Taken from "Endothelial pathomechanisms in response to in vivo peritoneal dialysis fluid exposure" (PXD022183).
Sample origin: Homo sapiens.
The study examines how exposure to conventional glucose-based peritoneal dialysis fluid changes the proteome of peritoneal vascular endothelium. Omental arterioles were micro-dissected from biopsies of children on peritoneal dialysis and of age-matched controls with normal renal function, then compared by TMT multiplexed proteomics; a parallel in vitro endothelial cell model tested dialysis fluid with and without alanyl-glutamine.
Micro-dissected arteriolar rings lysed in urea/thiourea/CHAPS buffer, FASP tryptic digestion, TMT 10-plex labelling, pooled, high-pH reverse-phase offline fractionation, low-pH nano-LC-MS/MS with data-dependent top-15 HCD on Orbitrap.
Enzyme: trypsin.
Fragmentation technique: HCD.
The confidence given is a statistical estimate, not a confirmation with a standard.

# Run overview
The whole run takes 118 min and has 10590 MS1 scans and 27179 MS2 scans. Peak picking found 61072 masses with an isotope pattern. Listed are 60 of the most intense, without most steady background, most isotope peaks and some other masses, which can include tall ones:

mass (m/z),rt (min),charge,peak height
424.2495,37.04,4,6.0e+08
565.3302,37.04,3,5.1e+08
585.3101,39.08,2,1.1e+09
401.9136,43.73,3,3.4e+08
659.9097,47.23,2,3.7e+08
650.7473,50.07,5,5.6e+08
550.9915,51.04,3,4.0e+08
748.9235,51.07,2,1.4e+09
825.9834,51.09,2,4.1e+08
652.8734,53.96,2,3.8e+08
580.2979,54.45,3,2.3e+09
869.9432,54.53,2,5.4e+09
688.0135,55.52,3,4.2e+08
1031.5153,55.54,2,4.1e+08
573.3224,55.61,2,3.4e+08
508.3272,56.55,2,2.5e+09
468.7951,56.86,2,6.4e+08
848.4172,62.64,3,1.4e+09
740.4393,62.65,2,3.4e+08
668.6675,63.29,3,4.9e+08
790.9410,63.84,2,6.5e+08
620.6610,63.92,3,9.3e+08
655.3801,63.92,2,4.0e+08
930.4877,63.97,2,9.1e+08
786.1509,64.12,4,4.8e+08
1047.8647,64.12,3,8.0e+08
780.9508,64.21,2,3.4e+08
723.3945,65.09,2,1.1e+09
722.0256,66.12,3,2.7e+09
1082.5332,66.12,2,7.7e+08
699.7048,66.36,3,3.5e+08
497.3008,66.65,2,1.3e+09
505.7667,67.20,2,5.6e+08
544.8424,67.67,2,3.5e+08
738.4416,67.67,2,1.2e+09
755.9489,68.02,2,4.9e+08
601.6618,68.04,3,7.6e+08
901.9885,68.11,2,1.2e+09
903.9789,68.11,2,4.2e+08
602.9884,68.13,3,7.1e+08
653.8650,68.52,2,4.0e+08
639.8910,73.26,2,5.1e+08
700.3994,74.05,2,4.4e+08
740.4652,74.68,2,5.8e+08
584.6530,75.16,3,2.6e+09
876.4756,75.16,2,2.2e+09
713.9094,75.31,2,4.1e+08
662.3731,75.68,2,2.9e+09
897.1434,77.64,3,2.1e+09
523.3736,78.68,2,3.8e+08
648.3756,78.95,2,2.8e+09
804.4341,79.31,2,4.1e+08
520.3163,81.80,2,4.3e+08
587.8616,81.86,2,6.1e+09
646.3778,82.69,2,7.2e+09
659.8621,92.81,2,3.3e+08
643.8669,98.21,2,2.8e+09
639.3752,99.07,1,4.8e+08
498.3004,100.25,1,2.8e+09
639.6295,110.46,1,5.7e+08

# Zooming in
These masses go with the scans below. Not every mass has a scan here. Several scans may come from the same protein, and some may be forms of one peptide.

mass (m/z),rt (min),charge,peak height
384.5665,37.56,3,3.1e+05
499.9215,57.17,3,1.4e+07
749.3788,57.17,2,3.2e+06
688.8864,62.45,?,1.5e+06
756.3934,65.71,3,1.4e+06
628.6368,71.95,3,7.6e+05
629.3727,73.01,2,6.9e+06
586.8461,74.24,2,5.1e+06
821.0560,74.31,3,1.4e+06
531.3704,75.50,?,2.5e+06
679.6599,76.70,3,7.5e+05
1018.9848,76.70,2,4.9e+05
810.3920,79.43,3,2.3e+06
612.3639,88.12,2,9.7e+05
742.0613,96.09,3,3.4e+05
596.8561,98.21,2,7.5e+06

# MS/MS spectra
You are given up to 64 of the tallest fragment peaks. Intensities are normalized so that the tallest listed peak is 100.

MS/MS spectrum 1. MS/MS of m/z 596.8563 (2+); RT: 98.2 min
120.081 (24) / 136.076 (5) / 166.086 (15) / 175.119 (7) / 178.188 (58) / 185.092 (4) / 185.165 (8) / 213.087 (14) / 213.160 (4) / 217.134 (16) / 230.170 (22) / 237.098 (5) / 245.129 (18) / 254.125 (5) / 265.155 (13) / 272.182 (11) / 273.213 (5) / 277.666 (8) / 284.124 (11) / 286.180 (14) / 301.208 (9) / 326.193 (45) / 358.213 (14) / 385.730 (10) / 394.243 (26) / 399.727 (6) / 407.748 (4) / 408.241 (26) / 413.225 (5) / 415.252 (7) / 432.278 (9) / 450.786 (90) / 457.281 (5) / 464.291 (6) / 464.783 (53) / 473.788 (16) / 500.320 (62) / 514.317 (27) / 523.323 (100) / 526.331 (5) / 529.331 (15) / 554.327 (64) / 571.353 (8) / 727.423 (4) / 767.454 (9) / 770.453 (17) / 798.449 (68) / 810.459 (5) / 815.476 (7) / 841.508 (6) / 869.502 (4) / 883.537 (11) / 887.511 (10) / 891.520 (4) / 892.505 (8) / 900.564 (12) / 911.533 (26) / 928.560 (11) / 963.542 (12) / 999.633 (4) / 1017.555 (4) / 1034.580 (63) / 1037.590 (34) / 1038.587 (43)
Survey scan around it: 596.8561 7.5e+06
Ion assignments:
  166.086 y1 +F
  265.155 y2 +V
  892.505 y7
  301.208 b1 +(tmt)-A
  415.252 b2 +N
  571.353 b3 +R
  815.476 b5 +PF
  408.241 b5++
  928.560 b6 +L
  464.783 b6++
  514.317 b7++ +V
  554.327 b3-NH3
  326.193 b4-NH3++
  798.449 b5-NH3
  399.727 b5-NH3++
  911.533 b6-NH3
  273.213 a1
  900.564 a6
  358.213 int PFL
  457.281 int PFLV
  120.081 imm(F)
  230.170 cleaved tag
Putative peptide: (tmt)-ANRPFLVF
Conf.: very strong
Competing matches: -
Source protein: Antithrombin-III (SERPINC1, P01008)

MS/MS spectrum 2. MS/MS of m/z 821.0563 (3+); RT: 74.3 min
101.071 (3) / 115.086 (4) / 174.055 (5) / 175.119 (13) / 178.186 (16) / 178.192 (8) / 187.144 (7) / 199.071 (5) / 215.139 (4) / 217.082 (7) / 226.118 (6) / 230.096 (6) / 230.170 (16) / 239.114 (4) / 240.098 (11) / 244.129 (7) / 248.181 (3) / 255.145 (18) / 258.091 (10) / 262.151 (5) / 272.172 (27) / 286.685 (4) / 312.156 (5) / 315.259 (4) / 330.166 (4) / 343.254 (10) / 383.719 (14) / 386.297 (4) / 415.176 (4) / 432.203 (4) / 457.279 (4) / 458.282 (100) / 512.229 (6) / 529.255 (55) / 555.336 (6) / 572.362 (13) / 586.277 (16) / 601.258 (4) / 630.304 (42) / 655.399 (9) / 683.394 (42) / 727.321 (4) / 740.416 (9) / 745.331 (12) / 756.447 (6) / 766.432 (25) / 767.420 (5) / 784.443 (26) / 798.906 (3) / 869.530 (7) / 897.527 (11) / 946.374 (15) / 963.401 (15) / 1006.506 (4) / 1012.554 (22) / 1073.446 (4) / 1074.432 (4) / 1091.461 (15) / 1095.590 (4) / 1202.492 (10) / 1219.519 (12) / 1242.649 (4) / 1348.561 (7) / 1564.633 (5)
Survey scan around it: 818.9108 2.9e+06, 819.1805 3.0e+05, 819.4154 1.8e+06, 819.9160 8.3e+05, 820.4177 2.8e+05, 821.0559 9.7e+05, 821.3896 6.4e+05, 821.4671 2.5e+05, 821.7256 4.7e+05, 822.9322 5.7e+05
Ion assignments:
  175.119 y1 +R
  272.172 y2 +P
  432.203 y3 +C(cam)
  529.255 y4 +P
  630.304 y5 +T
  745.331 y6 +D
  963.401 y7 +W(diox)
  1091.461 y8 +Q
  1219.519 y9 +Q
  1348.561 y10 +E
  1564.633 y12 +DT
  343.254 b1 +(tmt)-L
  458.282 b2 +D
  555.336 b3 +P
  683.394 b4 +Q
  784.443 b5 +T
  897.527 b6 +L
  1012.554 b7 +D
  1242.649 b9 +TE
  255.145 y2-NH3
  415.176 y3-NH3
  512.229 y4-NH3
  727.321 y6-H2O
  946.374 y7-NH3
  1073.446 y8-H2O
  1074.432 y8-NH3
  1202.492 y9-NH3
  601.258 y9-H2O++
  766.432 b5-H2O
  767.420 b5-NH3
  1095.590 b8-H2O
  315.259 a1
  655.399 a4
  756.447 a5
  869.530 a6
  187.144 int TL-CO
  199.071 int DT-H2O
  215.139 int TL
  217.082 int DT
  226.118 int PQ
  230.096 int PC(cam)-CO
  258.091 int PC(cam)
  312.156 int TLD-H2O
  330.166 int TLD
  101.071 imm(Q)
  230.170 cleaved tag
Putative peptide: (tmt)-LDPQTLDTEQQW(diox)DTPC(cam)PR
Conf.: strong
Competing matches: -
Source protein: Olfactomedin-like protein 3 (OLFML3, Q9NRN5)

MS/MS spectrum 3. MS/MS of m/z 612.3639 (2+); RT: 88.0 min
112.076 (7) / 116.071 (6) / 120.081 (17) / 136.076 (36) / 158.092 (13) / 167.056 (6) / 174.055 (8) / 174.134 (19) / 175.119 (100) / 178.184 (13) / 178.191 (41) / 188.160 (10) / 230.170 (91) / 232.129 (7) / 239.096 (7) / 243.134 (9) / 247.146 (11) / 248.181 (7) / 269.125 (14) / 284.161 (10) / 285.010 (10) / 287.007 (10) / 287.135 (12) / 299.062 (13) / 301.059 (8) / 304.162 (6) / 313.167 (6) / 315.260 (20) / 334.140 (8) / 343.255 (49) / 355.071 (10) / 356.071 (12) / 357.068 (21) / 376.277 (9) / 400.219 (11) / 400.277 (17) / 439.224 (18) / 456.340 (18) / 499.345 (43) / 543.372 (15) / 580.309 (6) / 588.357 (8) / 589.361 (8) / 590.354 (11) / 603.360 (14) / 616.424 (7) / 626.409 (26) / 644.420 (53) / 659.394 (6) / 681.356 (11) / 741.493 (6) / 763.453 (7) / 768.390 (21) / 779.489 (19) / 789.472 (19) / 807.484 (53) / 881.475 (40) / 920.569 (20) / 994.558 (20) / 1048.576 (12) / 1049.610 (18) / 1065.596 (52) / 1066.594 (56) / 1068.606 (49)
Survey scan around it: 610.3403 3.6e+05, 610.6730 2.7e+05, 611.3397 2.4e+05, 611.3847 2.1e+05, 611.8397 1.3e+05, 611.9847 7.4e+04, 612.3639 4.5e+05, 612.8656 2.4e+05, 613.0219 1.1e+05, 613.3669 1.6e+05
Ion assignments:
  175.119 y1 +R
  304.162 y2 +E
  580.309 y4 +YL
  681.356 y5 +T
  768.390 y6 +S
  881.475 y7 +L
  343.255 b1 +(tmt)-L
  456.340 b2 +L
  543.372 b3 +S
  644.420 b4 +T
  807.484 b5 +Y
  920.569 b6 +L
  1049.610 b7 +E
  158.092 y1-NH3
  287.135 y2-NH3
  400.219 y3-NH3
  626.409 b4-H2O
  789.472 b5-H2O
  315.260 a1
  616.424 a4
  779.489 a5
  603.360 precursor-H2O++
  243.134 int LE
  136.076 imm(Y)
  230.170 cleaved tag
Putative peptide: (tmt)-LLSTYLER
Conf.: very strong
Competing matches: -
Source protein: Nuclear pore complex protein Nup160 (NUP160, Q12769)

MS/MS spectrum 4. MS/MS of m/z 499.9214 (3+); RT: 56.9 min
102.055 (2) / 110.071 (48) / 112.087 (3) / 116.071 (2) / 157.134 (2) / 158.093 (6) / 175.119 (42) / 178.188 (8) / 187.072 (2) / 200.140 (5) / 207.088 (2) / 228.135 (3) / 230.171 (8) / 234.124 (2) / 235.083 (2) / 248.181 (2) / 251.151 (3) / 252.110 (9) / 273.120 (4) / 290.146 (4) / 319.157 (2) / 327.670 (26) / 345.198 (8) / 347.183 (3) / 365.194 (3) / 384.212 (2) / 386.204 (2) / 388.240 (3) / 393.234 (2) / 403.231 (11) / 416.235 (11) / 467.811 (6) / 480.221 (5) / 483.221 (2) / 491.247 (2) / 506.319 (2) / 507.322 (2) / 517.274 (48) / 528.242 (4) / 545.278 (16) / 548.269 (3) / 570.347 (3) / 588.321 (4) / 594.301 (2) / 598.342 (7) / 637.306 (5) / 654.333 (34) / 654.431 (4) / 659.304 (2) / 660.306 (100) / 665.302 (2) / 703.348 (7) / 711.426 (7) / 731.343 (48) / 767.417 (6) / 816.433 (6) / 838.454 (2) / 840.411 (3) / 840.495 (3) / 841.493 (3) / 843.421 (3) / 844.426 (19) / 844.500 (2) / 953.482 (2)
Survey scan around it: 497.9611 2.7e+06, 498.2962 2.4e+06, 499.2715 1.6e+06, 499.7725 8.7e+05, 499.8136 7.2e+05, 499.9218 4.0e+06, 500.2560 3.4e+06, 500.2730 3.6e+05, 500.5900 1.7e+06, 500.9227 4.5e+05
Ion assignments:
  175.119 y1 +R
  290.146 y2 +D
  403.231 y3 +L
  517.274 y4 +N
  654.333 y5 +H
  327.670 y5++
  767.417 y6 +L
  384.212 y6++
  838.454 y7 +A
  953.482 y8 +D
  345.198 b1 +(tmt)-D
  416.235 b2 +A
  545.278 b3 +E
  660.306 b4 +D
  731.343 b5 +A
  844.426 b6 +L
  491.247 b7++ +H
  548.269 b8++ +N
  158.093 y1-NH3
  273.120 y2-NH3
  386.204 y3-NH3
  637.306 y5-NH3
  319.157 y5-NH3++
  388.240 a2
  703.348 a5
  816.433 a6
  187.072 int DA
  200.140 int NL-CO
  228.135 int NL
  251.151 int LH
  252.110 int HN
  365.194 int LHN
  480.221 int HNLD
  102.055 imm(E)
  110.071 imm(H)
  112.087 imm(R-NH3)
  230.171 cleaved tag
Putative peptide: (tmt)-DAEDALHNLDR
Conf.: very strong
Competing matches: -
Source protein: Serine/arginine-rich splicing factor 10 (SRSF10, O75494)

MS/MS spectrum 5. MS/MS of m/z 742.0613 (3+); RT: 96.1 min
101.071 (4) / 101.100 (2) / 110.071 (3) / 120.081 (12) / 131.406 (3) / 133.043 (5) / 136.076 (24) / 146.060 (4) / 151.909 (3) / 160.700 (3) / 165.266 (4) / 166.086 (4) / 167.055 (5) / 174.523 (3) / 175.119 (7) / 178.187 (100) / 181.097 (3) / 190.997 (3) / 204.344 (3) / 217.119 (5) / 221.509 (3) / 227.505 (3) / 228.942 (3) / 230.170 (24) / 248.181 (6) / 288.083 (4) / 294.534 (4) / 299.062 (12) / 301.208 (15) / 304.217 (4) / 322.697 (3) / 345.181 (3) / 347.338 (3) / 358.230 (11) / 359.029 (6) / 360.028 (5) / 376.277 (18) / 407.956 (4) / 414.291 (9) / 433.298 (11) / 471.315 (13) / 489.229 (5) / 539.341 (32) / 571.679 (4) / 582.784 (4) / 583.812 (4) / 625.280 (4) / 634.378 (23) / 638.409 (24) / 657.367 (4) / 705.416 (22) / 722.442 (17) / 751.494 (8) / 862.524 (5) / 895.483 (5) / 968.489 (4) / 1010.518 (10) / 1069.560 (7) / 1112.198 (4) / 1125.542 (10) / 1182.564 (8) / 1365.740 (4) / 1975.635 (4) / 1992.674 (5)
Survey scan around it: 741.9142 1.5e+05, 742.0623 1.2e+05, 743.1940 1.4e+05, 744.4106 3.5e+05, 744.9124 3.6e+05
Ion assignments:
  376.277 y1 +K(tmt)
  539.341 y2 +Y
  638.409 y3 +V
  751.494 y4 +I
  358.230 b1 +(tmt)-Q
  471.315 b2 +L
  634.378 b3 +Y
  705.416 b4 +A
  895.483 b5 +W(kyn)
  1010.518 b6 +D
  1125.542 b7 +D
  1182.564 b8 +G
  862.524 y5-NH3
  288.083 int DDG
  101.071 imm(Q)
  136.076 imm(Y)
  230.170 cleaved tag
Putative peptide: (tmt)-QLYAW(kyn)DDGYQIVYK(tmt)
Conf.: strong
Competing matches: -
Source protein: Olfactomedin-like protein 3 (OLFML3, Q9NRN5)

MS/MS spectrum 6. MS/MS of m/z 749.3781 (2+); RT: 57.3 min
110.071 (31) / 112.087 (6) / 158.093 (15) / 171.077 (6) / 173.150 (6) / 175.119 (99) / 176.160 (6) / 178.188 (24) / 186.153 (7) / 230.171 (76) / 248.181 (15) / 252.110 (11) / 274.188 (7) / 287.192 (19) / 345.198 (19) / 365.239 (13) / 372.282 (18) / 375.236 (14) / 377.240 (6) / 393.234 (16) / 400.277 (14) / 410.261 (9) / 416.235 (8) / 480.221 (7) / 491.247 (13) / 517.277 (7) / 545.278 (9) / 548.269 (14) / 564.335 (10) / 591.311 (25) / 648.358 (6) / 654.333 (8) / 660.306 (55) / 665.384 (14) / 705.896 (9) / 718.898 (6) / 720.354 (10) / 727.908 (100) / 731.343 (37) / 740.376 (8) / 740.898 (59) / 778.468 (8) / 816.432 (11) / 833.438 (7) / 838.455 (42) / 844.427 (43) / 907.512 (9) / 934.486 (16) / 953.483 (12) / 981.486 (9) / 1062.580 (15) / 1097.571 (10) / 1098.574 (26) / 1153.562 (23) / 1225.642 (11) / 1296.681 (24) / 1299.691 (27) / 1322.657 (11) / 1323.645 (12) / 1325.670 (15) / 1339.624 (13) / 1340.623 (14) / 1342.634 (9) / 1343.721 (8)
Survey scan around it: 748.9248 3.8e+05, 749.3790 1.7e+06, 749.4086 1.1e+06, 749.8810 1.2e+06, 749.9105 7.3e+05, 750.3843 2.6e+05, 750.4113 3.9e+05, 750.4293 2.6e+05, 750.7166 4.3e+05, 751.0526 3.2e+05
The same neutral mass as scan 4, at another charge and at about the same time. The peaks in common include that scan's b6, b7++, b8++, y1, y4, y5, y7 and y8.
Ion assignments:
  175.119 y1 +R
  517.277 y4 +NLD
  654.333 y5 +H
  838.455 y7 +AL
  953.483 y8 +D
  1153.562 y10 +AE
  345.198 b1 +(tmt)-D
  416.235 b2 +A
  545.278 b3 +E
  660.306 b4 +D
  731.343 b5 +A
  844.427 b6 +L
  981.486 b7 +H
  491.247 b7++
  548.269 b8++ +N
  1323.645 b10 +LD
  158.093 y1-NH3
  816.432 a6
  740.376 precursor-H2O++
  480.221 int HNLD
  110.071 imm(H)
  112.087 imm(R-NH3)
  230.171 cleaved tag
Putative peptide: (tmt)-DAEDALHNLDR
Conf.: very strong
Competing matches: -
Source protein: Serine/arginine-rich splicing factor 10 (SRSF10, O75494)

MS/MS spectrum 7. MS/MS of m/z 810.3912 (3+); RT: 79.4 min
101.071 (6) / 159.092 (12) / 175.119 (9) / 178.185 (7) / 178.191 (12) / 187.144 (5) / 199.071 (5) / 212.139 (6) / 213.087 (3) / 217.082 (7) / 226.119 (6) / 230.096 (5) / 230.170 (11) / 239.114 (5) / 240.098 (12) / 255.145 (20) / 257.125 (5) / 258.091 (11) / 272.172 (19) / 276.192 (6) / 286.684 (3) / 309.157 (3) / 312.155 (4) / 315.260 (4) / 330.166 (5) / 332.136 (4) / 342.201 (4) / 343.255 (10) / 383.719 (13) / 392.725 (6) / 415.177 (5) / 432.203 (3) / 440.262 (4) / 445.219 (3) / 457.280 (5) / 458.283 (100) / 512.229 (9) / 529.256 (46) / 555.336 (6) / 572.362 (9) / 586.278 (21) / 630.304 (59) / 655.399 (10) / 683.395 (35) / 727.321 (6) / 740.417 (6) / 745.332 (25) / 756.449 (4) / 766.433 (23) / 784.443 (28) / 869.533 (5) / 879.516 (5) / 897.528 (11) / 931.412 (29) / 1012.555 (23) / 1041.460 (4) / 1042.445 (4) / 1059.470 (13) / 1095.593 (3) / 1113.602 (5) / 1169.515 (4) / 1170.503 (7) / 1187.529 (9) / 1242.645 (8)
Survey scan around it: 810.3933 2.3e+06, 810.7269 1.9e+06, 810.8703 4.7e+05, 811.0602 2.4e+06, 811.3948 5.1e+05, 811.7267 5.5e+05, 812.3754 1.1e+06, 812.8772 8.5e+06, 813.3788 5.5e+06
Against scan 2, this peptide measures about 32.00 Da lighter. Shared peaks include that scan's b7, b9, y1, y2, y3, y4, y5 and y6. Shifted by that mass: scan 2's y7 to 931.412, y8 to 1059.470, y9 to 1187.529.
Ion assignments:
  175.119 y1 +R
  272.172 y2 +P
  432.203 y3 +C(cam)
  529.256 y4 +P
  630.304 y5 +T
  745.332 y6 +D
  931.412 y7 +W
  1059.470 y8 +Q
  1187.529 y9 +Q
  343.255 b1 +(tmt)-L
  458.283 b2 +D
  555.336 b3 +P
  683.395 b4 +Q
  784.443 b5 +T
  897.528 b6 +L
  1012.555 b7 +D
  1113.602 b8 +T
  1242.645 b9 +E
  255.145 y2-NH3
  415.177 y3-NH3
  512.229 y4-NH3
  727.321 y6-H2O
  1041.460 y8-H2O
  1042.445 y8-NH3
  1169.515 y9-H2O
  1170.503 y9-NH3
  766.433 b5-H2O
  879.516 b6-H2O
  1095.593 b8-H2O
  315.260 a1
  655.399 a4
  756.449 a5
  869.533 a6
  199.071 int DT-H2O
  213.087 int DP
  217.082 int DT
  226.119 int PQ
  230.096 int PC(cam)-CO
  257.125 int QQ
  258.091 int PC(cam)
  312.155 int TLD-H2O
  330.166 int TLD
  101.071 imm(Q)
  159.092 imm(W)
  230.170 cleaved tag
Putative peptide: (tmt)-LDPQTLDTEQQWDTPC(cam)PR
Conf.: very strong
Competing matches: -
Source protein: Olfactomedin-like protein 3 (OLFML3, Q9NRN5)

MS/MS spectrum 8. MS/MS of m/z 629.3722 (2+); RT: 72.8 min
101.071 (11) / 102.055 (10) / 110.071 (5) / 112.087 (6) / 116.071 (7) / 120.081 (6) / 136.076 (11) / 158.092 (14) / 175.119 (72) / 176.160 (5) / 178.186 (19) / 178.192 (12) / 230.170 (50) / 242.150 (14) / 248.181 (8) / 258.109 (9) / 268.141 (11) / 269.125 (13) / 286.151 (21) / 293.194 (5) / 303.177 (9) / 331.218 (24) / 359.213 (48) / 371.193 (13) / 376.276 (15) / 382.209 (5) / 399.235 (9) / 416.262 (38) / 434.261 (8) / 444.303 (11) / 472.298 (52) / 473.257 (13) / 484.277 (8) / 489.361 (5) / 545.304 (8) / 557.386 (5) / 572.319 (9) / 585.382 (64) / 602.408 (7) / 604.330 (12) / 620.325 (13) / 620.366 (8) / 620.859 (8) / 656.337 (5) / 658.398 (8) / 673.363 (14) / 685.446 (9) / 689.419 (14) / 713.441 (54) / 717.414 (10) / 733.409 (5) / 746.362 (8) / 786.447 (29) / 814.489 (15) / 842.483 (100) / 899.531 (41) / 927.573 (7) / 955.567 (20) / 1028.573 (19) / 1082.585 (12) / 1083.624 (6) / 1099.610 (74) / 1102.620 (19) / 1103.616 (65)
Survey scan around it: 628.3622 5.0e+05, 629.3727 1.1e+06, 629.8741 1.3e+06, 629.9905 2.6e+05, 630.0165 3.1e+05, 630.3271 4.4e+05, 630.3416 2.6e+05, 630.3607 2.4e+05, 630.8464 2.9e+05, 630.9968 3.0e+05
Ion assignments:
  175.119 y1 +R
  303.177 y2 +Q
  416.262 y3 +I
  545.304 y4 +E
  673.363 y5 +Q
  786.447 y6 +L
  899.531 y7 +I
  359.213 b1 +(tmt)-E
  472.298 b2 +I
  585.382 b3 +L
  713.441 b4 +Q
  842.483 b5 +E
  955.567 b6 +I
  1083.624 b7 +Q
  158.092 y1-NH3
  286.151 y2-NH3
  399.235 y3-NH3
  656.337 y5-NH3
  331.218 a1
  444.303 a2
  557.386 a3
  685.446 a4
  814.489 a5
  927.573 a6
  620.366 precursor-H2O++
  620.859 precursor-NH3++
  242.150 int LQ
  258.109 int QE
  371.193 int LQE
  484.277 int ILQE
  101.071 imm(Q)
  102.055 imm(E)
  112.087 imm(R-NH3)
  230.170 cleaved tag
Putative peptide: (tmt)-EILQEIQR
Conf.: strong
Competing matches: (tmt)-ELIQEIQR [very weak]
The sequence fits with Ile and with Leu.
Source protein: Dystrobrevin alpha (DTNA, Q9Y4J8) (or a close relative)

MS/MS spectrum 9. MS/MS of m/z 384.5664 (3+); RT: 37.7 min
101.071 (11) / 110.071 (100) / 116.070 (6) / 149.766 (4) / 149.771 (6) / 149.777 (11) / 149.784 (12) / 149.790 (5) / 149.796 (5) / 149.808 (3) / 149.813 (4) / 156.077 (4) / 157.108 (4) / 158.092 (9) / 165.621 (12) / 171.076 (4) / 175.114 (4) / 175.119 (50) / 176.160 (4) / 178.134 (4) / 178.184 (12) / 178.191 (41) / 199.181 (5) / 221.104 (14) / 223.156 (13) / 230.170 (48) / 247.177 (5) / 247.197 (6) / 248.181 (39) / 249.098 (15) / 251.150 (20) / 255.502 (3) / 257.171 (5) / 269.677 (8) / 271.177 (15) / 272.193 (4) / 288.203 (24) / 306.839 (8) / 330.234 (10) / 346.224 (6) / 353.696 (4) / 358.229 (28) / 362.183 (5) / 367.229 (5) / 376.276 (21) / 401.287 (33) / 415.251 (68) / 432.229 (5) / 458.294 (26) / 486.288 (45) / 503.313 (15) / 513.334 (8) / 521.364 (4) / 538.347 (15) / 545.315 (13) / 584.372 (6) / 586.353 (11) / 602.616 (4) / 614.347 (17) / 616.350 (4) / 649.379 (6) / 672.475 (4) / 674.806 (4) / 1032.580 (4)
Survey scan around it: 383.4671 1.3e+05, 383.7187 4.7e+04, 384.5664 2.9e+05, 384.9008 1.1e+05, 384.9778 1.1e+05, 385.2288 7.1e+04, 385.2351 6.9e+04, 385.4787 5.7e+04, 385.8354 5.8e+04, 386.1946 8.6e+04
Ion assignments:
  175.119 y1 +R
  288.203 y2 +L
  401.287 y3 +L
  538.347 y4 +H
  269.677 y4++
  358.229 b1 +(tmt)-Q
  415.251 b2 +G
  486.288 b3 +A
  614.347 b4 +Q
  157.108 y1-H2O
  158.092 y1-NH3
  271.177 y2-NH3
  649.379 y5-NH3
  330.234 a1
  458.294 a3
  586.353 a4
  223.156 int HL-CO
  251.150 int HL
  101.071 imm(Q)
  110.071 imm(H)
  230.170 cleaved tag
Putative peptide: (tmt)-QGAQHLLR
Conf.: very strong
Competing matches: -
Source protein: Solute carrier family 12 member 9 (SLC12A9, Q9BXP2)

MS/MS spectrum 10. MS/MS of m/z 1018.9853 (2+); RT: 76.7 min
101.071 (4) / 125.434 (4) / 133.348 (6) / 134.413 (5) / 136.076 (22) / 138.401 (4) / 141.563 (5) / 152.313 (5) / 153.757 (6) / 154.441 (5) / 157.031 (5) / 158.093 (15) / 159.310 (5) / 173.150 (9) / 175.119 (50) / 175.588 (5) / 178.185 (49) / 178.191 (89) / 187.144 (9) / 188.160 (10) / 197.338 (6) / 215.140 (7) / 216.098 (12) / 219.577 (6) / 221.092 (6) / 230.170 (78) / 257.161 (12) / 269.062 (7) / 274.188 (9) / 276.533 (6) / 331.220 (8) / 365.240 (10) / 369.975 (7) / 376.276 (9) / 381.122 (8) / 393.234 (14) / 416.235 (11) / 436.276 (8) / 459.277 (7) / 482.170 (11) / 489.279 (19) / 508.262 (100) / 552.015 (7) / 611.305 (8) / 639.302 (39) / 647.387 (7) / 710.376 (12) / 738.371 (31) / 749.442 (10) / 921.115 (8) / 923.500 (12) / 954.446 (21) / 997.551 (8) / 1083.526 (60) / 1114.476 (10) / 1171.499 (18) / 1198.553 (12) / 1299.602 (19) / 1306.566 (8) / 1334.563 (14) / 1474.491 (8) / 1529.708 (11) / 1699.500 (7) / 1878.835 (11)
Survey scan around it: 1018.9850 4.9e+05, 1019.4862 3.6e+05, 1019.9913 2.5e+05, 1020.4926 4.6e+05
Ion assignments:
  175.119 y1 +R
  274.188 y2 +V
  489.279 y4 +SQ
  923.500 y8
  1083.526 y9 +C(cam)
  1198.553 y10 +D
  1299.602 y11 +T
  1529.708 y13 +MV
  393.234 b1 +(tmt)-Y
  508.262 b2 +D
  639.302 b3 +M
  738.371 b4 +V
  954.446 b6 +TD
  1114.476 b7 +C(cam)
  1171.499 b8 +G
  1334.563 b9 +Y
  158.093 y1-NH3
  257.161 y2-NH3
  365.240 a1
  611.305 a3
  710.376 a4
  1306.566 a9
  187.144 int TI-CO
  215.140 int TI
  216.098 int SQ
  221.092 int GY
  381.122 int C(cam)GY
  482.170 int C(cam)GYT
  101.071 imm(Q)
  136.076 imm(Y)
  230.170 cleaved tag
Putative peptide: (tmt)-YDMVTDC(cam)GYTISQVR
Conf.: very strong
Competing matches: -
Source protein: Olfactomedin-like protein 3 (OLFML3, Q9NRN5)

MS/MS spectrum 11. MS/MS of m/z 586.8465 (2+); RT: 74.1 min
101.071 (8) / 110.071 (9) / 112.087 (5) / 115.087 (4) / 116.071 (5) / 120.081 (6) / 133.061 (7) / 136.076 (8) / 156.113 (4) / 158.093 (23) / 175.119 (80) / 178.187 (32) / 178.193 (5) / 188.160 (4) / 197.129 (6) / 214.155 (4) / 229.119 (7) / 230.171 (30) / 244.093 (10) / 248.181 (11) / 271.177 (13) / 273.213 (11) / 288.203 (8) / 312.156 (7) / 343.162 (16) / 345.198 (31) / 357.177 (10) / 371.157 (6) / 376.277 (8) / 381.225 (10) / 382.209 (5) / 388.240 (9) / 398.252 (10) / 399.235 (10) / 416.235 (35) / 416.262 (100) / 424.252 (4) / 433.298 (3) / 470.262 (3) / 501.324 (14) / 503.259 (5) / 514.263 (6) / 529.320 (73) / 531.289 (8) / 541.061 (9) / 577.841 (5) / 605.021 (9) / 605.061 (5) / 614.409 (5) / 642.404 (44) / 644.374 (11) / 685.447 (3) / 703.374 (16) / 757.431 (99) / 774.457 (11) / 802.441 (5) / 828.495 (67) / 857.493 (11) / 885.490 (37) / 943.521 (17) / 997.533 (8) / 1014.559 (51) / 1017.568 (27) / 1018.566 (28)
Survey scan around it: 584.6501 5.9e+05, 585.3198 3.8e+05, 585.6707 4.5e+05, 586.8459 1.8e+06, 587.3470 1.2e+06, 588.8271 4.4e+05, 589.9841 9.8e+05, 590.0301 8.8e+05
Ion assignments:
  175.119 y1 +R
  288.203 y2 +I
  416.262 y3 +Q
  531.289 y4 +D
  644.374 y5 +L
  828.495 y7 +AL
  345.198 b1 +(tmt)-D
  416.235 b2 +A
  529.320 b3 +L
  642.404 b4 +L
  757.431 b5 +D
  885.490 b6 +Q
  158.093 y1-NH3
  271.177 y2-NH3
  398.252 y3-H2O
  399.235 y3-NH3
  514.263 y4-NH3
  388.240 a2
  501.324 a3
  614.409 a4
  857.493 a6
  577.841 precursor-H2O++
  229.119 int LD
  244.093 int DQ
  357.177 int LDQ
  470.262 int LLDQ
  101.071 imm(Q)
  112.087 imm(R-NH3)
  230.171 cleaved tag
Putative peptide: (tmt)-DALLDQIR
Conf.: very strong
Competing matches: -
Source protein: Actin nucleation-promoting factor WASL (WASL, O00401)

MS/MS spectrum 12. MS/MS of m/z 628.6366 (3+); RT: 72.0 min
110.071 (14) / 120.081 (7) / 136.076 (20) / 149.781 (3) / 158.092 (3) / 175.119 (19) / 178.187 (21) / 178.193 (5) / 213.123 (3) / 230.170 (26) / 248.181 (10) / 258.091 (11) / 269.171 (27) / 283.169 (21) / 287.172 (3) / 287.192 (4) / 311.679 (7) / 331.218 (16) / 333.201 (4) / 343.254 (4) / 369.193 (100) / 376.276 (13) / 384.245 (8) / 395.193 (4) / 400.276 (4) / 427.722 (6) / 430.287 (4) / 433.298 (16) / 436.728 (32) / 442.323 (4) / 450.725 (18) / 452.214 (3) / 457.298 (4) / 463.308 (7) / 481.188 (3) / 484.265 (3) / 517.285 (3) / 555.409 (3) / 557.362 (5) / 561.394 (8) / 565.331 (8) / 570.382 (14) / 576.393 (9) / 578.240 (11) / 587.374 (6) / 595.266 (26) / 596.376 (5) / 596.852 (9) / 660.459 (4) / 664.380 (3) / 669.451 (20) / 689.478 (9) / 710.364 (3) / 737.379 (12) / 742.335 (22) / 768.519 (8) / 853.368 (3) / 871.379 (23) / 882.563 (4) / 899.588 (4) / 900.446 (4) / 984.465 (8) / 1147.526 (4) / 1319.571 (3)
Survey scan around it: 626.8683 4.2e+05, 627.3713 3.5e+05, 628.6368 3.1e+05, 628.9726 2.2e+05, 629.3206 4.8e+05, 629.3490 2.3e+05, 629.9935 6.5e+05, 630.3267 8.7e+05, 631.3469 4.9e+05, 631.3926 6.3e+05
Ion assignments:
  175.119 y1 +R
  595.266 y4 +PC(cam)Y
  742.335 y5 +F
  871.379 y6 +E
  984.465 y7 +I
  1147.526 y8 +Y
  1319.571 y10 +GD
  331.218 b1 +(tmt)-T
  565.331 b3 +PH
  283.169 b3++
  311.679 b4++ +G
  737.379 b5 +D
  369.193 b5++
  900.446 b6 +Y
  450.725 b6++
  158.092 y1-NH3
  481.188 y3-NH3
  578.240 y4-NH3
  853.368 y6-H2O
  400.276 a2
  258.091 int PC(cam)
  110.071 imm(H)
  120.081 imm(F)
  136.076 imm(Y)
  230.170 cleaved tag
Putative peptide: (tmt)-TPHGDYIEFPC(cam)YR
Conf.: very strong
Competing matches: -
Source protein: Polyunsaturated fatty acid 5-lipoxygenase (ALOX5, P09917)

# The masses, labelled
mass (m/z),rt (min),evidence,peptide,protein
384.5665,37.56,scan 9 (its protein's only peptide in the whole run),(tmt)-QGAQHLLR,SLC12A9 (rests on one peptide)
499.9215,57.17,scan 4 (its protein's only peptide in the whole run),(tmt)-DAEDALHNLDR,SRSF10 (rests on one peptide)
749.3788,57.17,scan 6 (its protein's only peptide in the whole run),(tmt)-DAEDALHNLDR,SRSF10 (rests on one peptide)
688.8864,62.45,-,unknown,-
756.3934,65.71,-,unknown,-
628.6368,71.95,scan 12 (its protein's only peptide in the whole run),(tmt)-TPHGDYIEFPC(cam)YR,ALOX5 (rests on one peptide)
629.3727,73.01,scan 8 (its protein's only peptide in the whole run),(tmt)-EILQEIQR,DTNA (or a close relative) (rests on one peptide)
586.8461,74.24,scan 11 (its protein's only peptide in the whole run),(tmt)-DALLDQIR,WASL (rests on one peptide)
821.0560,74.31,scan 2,(tmt)-LDPQTLDTEQQW(diox)DTPC(cam)PR,OLFML3
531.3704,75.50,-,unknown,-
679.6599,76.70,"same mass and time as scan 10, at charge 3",(tmt)-YDMVTDC(cam)GYTISQVR,OLFML3
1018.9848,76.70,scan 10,(tmt)-YDMVTDC(cam)GYTISQVR,OLFML3
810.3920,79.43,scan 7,(tmt)-LDPQTLDTEQQWDTPC(cam)PR,OLFML3
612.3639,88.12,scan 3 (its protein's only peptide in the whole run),(tmt)-LLSTYLER,NUP160 (rests on one peptide)
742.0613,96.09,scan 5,(tmt)-QLYAW(kyn)DDGYQIVYK(tmt),OLFML3
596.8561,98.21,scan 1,(tmt)-ANRPFLVF,SERPINC1

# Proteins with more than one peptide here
- Scans 2, 5, 7 and 10: 3 peptides of Olfactomedin-like protein 3 (OLFML3, Q9NRN5). These scans cover residues 129-143, 301-318 and 383-396 of its 406 residues.